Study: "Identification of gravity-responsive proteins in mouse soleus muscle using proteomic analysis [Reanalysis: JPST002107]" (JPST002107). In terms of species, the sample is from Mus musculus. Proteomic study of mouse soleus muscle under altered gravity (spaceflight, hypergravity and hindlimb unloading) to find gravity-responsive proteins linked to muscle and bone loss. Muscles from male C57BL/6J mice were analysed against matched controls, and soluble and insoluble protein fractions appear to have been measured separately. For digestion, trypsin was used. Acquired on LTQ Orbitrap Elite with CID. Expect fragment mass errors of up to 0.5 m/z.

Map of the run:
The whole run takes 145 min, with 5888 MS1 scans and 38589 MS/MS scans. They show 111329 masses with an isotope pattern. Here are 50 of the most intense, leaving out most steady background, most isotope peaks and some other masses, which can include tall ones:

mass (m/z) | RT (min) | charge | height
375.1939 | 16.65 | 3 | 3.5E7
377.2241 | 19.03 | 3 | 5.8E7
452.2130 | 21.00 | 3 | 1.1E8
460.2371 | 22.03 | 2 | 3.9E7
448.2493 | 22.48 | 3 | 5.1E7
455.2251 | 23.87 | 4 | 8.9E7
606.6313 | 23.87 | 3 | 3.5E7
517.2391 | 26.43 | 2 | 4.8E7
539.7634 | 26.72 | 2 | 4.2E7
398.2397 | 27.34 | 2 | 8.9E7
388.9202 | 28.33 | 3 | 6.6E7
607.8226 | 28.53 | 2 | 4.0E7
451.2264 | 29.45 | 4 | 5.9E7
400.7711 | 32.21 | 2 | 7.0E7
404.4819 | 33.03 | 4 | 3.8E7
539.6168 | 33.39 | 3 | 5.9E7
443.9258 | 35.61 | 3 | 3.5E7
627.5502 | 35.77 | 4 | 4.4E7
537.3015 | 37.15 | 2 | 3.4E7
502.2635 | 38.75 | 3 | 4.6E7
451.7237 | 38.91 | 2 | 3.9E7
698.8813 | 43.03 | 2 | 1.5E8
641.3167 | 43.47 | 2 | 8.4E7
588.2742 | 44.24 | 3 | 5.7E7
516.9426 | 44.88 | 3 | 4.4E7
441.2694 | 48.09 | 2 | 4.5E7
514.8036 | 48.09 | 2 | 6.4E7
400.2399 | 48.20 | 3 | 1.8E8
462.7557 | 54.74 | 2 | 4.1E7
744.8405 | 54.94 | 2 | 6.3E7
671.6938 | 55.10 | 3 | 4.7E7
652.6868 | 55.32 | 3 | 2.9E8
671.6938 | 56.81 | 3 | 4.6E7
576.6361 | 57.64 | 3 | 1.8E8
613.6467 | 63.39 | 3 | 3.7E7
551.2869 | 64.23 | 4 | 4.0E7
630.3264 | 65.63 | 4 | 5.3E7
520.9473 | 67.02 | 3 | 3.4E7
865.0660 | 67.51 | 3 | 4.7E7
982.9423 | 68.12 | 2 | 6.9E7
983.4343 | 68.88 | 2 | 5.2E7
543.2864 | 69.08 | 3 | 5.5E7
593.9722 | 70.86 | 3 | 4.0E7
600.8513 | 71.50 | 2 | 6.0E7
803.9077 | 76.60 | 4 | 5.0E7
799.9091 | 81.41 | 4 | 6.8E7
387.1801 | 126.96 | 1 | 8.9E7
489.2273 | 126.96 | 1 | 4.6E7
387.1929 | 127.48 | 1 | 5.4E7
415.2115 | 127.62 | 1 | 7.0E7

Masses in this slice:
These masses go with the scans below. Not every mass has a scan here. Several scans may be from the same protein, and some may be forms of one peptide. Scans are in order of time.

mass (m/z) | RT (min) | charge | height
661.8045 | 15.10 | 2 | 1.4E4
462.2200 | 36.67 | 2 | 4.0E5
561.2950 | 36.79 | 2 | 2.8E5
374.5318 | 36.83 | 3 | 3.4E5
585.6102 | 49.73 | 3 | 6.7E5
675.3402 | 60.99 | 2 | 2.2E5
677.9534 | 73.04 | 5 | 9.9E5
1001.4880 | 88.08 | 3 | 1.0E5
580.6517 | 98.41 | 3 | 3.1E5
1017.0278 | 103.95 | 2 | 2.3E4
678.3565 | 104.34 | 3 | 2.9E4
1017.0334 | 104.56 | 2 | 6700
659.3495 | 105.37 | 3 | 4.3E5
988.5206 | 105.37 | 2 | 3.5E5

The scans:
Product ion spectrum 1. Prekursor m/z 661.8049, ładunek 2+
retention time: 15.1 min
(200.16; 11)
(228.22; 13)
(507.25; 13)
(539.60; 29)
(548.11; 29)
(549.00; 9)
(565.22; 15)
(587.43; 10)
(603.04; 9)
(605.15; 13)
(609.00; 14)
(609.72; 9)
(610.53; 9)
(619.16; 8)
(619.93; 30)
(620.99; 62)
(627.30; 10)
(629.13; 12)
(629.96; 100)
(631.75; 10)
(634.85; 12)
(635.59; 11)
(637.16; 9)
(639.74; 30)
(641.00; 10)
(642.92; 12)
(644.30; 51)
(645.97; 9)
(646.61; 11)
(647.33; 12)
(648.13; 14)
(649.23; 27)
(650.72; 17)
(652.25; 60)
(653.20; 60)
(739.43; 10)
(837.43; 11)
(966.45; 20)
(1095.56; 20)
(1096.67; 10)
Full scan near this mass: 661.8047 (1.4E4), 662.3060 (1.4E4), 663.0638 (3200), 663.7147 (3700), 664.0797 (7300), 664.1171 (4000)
Fragment ions: 200.16 (a2), 228.22 (b2), 565.22 (y5), 652.25 (y6), 837.43 (y7), 966.45 (y8), 1095.56 (y9), 1096.67 (y9 iso1)
Candidate: NIEEK[Carbamidomethyl]SGM[Oxidation]EGR
Confidence in the match: 75%

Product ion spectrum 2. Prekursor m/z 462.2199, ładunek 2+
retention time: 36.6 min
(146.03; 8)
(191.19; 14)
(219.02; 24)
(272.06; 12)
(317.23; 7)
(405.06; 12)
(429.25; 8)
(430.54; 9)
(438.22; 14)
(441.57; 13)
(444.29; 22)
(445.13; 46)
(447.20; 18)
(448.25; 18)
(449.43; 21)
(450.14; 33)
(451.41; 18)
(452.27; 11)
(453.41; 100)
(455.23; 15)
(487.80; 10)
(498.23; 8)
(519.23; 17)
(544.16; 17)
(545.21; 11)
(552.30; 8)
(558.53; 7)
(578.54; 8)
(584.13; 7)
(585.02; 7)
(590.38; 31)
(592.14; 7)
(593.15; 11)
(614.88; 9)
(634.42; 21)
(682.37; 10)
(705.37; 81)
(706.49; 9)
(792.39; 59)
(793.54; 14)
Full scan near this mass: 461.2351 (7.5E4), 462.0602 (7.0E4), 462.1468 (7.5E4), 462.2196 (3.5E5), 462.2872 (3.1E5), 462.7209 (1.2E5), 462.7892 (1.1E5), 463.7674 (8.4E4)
Fragment ions: 191.19 (a2), 219.02 (b2), 272.06 (b3-18), 317.23 (y2), 405.06 (b4), 448.25 (y3), 453.41 (parent-18^2), 519.23 (y4), 634.42 (y5), 705.37 (y6), 706.49 (y6 iso1), 792.39 (y7), 793.54 (y7 iso1)
Candidate: MSADAMLK[Carbamidomethyl]
Confidence in the match: 60%
Also possible: MSADAM[Carbamidomethyl]LK, probability 15%

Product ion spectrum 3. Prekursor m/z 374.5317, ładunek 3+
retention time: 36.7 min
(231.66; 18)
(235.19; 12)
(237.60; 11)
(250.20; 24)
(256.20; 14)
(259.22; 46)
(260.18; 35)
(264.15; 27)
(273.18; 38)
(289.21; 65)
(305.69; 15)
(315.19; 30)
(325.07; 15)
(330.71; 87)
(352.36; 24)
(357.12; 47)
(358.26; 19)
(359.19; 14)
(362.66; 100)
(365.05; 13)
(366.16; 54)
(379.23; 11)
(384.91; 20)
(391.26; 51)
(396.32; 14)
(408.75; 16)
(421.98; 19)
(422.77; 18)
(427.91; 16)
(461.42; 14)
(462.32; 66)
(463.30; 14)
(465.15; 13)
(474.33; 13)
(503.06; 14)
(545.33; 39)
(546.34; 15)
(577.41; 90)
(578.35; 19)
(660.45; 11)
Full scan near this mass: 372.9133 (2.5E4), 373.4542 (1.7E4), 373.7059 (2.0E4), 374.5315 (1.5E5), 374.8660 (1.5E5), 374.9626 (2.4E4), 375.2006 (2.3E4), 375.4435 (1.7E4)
Fragment ions: 231.66 (y4^2), 256.20 (b2), 260.18 (y2), 273.18 (b5^2), 289.21 (y5^2), 330.71 (b6^2), 366.16 (b7^2), 391.26 (y3), 462.32 (y4), 463.30 (y4 iso1), 474.33 (b4), 545.33 (b5), 546.34 (b5 iso1), 577.41 (y5), 578.35 (y5 iso1), 660.45 (b6)
Candidate: VRMSADAMLK
Confidence in the match: 99%

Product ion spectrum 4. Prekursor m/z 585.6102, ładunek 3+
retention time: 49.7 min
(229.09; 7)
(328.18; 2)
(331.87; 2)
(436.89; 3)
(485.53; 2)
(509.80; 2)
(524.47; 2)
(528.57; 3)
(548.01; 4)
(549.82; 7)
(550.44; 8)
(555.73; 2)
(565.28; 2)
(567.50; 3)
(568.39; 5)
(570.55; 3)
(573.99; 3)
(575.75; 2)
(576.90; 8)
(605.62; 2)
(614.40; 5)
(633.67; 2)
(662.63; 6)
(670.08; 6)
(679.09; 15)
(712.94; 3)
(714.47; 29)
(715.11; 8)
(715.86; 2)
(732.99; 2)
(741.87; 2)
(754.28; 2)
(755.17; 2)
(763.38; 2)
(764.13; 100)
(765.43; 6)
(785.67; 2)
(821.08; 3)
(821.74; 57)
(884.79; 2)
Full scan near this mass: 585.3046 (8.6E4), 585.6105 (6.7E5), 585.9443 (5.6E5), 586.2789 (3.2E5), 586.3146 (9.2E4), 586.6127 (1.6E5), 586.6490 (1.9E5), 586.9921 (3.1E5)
Fragment ions: 229.09 (b2), 328.18 (b3), 485.53 (y7^2), 549.82 (y8^2), 614.40 (y9^2), 679.09 (y10^2), 714.47 (y11^2), 764.13 (y12^2), 821.74 (y13^2)
Candidate: IDVAEEEK[Carbamidomethyl]YDMEVK
Confidence in the match: 40%
Also possible: IDVAEEEKYDME[Carbamidomethyl]VK, probability 10%; IDVAEEEKYD[Carbamidomethyl]MEVK, probability 5%; IDVAEEEKYDM[Carbamidomethyl]EVK, probability 5%

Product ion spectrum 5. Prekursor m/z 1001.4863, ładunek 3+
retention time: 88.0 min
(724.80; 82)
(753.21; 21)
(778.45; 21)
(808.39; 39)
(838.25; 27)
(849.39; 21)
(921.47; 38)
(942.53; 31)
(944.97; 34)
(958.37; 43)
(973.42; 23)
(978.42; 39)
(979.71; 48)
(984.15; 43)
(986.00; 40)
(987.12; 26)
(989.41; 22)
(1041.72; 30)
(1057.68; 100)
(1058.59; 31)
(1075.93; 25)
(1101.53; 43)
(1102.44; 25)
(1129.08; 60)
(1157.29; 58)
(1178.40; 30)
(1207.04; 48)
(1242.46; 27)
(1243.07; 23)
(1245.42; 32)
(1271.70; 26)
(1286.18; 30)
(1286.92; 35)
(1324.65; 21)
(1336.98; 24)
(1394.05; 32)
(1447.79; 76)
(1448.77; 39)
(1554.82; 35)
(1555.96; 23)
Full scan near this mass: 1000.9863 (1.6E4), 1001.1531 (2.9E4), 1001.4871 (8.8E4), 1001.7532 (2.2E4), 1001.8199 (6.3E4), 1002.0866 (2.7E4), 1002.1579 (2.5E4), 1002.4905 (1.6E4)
Fragment ions: nothing assigned
Candidate: not identified

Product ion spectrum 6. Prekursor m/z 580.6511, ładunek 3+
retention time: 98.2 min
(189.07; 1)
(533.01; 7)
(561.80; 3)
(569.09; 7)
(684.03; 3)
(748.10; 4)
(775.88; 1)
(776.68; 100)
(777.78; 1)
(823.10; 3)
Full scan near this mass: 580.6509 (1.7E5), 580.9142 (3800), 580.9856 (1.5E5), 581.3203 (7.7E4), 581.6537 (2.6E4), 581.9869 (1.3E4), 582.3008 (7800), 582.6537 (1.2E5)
Fragment ions: nothing assigned
Candidate: not identified

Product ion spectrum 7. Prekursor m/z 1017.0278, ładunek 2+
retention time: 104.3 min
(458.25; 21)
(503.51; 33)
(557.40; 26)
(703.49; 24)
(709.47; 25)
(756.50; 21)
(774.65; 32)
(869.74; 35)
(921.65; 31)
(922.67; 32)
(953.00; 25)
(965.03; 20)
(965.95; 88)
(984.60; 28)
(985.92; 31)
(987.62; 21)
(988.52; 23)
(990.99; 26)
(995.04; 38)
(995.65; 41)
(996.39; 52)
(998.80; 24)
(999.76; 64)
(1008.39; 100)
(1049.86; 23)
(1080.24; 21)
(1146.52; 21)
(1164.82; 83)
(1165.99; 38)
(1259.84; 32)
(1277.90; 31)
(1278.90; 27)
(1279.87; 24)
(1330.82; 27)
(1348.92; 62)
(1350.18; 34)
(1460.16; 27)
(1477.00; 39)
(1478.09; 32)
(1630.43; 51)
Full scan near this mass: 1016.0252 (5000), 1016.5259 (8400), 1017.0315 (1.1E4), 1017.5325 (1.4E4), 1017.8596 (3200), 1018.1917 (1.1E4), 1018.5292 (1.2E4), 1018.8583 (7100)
Fragment ions: 458.25 (b5), 503.51 (y4), 557.40 (b6), 703.49 (y6), 756.50 (b8), 774.65 (y7), 869.74 (b9), 921.65 (y8), 984.60 (b10), 1008.39 (parent-18^2), 1049.86 (y9), 1164.82 (y10), 1165.99 (y10 iso1), 1259.84 (b12), 1277.90 (y11), 1278.90 (y11 iso1), 1330.82 (b13), 1348.92 (y12), 1477.00 (y13), 1478.09 (y13 iso1)
Candidate: SGELAVQALDQFATVVE[Carbamidomethyl]AK
Confidence in the match: 55%
Also possible: SGELAVQALDQFATVVEAK[Carbamidomethyl], probability 15%

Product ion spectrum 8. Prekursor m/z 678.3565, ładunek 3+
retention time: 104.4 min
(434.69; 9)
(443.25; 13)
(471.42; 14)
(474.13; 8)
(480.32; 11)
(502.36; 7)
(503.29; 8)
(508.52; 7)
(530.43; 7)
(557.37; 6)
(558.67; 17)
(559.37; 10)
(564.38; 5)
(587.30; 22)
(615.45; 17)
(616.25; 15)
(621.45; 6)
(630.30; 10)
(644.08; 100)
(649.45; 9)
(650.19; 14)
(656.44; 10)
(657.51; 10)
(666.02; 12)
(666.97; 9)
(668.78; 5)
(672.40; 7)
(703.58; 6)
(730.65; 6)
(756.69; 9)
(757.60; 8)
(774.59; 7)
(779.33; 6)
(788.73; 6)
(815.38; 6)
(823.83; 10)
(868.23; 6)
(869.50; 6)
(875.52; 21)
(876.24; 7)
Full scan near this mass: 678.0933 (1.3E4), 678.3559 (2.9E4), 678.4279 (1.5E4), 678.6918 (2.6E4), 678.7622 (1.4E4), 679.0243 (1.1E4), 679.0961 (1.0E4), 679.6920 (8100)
Fragment ions: 503.29 (y4), 557.37 (b6), 630.30 (b12^2 or y11-18^2), 666.02 (b13^2 or y12-18^2), 703.58 (y6), 774.59 (y7), 823.83 (y15^2), 869.50 (b9)
Candidate: SGELAVQALDQFATVVE[Carbamidomethyl]AK
Confidence in the match: 30%
Also possible: SGELAVQALDQFATVVEAK[Carbamidomethyl], probability 10%

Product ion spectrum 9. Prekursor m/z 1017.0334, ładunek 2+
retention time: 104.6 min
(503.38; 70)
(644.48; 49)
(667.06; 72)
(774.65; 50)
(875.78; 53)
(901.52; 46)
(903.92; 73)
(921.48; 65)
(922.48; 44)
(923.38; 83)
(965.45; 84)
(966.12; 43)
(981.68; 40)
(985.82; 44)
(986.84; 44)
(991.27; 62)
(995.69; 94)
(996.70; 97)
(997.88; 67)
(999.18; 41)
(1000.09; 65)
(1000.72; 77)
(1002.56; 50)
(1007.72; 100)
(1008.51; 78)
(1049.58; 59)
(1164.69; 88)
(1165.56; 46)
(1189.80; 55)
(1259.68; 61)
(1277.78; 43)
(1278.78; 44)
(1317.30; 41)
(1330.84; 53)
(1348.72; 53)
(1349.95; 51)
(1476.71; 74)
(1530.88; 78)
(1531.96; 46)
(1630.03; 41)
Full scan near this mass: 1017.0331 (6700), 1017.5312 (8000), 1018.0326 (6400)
Fragment ions: 503.38 (y4), 921.48 (y8), 922.48 (y8 iso1), 1049.58 (y9), 1164.69 (y10), 1165.56 (y10 iso1), 1259.68 (b12), 1277.78 (y11), 1330.84 (b13), 1348.72 (y12), 1476.71 (y13), 1530.88 (b15), 1531.96 (b15 iso1), 1630.03 (b16)
Candidate: SGELAVQALDQFATVVE[Carbamidomethyl]AK
Confidence in the match: 55%
Also possible: SGELAVQALDQFATVVEAK[Carbamidomethyl], probability 15%

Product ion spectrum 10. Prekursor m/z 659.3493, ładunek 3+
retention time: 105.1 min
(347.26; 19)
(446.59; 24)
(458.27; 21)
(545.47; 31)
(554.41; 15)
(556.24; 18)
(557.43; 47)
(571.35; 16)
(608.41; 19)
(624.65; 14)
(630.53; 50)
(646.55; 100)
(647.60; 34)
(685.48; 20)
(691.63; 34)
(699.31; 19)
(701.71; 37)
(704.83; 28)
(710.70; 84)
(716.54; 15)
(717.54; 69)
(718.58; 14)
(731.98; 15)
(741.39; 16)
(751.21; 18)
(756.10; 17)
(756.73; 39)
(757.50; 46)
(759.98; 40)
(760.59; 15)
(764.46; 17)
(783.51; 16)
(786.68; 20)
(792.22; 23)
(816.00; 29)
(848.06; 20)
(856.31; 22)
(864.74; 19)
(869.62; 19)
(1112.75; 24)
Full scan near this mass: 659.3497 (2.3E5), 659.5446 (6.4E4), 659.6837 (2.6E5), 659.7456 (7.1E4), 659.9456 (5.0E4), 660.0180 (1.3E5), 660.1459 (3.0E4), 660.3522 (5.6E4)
Fragment ions: 347.26 (y3), 458.27 (b5), 545.47 (y5), 554.41 (y10^2), 557.43 (b6), 630.53 (b12^2), 646.55 (y6), 647.60 (y6 iso1), 685.48 (b7), 710.70 (y13^2), 716.54 (b14^2), 717.54 (y7), 718.58 (y7 iso1), 751.21 (y14-18^2), 759.98 (y14^2), 786.68 (y15-18^2), 864.74 (y8), 869.62 (b9), 1112.75 (b11)
Candidate: SGELAVQALDQFATVVEAK
Confidence in the match: 99%

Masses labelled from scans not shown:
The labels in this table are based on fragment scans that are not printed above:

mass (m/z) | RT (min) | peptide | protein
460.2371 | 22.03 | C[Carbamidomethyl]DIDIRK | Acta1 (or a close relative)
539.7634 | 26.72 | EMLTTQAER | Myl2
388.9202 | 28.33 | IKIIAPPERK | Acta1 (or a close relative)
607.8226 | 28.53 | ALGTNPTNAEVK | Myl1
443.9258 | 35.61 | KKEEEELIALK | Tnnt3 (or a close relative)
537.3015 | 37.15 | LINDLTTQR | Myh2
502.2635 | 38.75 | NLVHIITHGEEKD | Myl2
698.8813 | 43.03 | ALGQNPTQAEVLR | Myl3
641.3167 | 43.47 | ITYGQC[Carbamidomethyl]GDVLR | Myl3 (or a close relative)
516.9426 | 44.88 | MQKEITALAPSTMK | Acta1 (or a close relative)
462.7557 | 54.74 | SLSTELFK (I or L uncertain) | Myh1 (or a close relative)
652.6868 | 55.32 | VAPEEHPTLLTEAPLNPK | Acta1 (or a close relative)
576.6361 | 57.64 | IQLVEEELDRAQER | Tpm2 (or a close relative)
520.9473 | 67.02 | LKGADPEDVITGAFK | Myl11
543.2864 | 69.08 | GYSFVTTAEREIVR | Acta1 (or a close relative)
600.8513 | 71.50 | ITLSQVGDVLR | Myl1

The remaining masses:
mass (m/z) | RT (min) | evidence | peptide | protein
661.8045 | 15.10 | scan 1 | NIEEK[Carbamidomethyl]SGM[Oxidation]EGR (uncertain) | Tnni2, if the peptide is right
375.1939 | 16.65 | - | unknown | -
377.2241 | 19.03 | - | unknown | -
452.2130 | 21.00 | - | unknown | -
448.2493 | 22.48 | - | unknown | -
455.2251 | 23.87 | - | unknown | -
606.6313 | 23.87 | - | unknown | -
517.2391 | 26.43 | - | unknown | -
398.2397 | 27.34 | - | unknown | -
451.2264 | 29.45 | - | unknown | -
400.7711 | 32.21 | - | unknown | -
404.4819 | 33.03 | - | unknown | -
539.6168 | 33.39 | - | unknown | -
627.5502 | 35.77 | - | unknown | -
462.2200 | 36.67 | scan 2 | MSADAMLK[Carbamidomethyl] (uncertain) | Tnni2, if the peptide is right
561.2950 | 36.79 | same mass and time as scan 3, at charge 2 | VRMSADAMLK | Tnni2
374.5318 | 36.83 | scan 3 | VRMSADAMLK | Tnni2
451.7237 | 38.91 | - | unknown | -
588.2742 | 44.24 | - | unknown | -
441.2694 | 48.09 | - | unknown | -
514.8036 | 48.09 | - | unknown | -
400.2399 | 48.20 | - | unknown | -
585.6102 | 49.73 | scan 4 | IDVAEEEK[Carbamidomethyl]YDMEVK (only a guess) | Tnni2, if the peptide is right
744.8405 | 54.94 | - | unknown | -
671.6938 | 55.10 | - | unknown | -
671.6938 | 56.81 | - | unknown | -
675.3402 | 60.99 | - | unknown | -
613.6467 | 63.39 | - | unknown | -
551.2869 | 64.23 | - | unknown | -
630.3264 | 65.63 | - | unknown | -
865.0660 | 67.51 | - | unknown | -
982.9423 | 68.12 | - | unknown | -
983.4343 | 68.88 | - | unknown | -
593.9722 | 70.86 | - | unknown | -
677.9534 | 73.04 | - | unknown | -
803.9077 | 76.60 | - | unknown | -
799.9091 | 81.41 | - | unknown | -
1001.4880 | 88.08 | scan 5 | unknown | -
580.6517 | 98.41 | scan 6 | unknown | -
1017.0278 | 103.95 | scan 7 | SGELAVQALDQFATVVE[Carbamidomethyl]AK (uncertain) | Acadvl, if the peptide is right
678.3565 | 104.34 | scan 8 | SGELAVQALDQFATVVE[Carbamidomethyl]AK (only a guess) | Acadvl, if the peptide is right
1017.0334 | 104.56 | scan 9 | SGELAVQALDQFATVVE[Carbamidomethyl]AK (uncertain) | Acadvl, if the peptide is right
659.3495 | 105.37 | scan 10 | SGELAVQALDQFATVVEAK | Acadvl
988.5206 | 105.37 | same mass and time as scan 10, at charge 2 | SGELAVQALDQFATVVEAK | Acadvl
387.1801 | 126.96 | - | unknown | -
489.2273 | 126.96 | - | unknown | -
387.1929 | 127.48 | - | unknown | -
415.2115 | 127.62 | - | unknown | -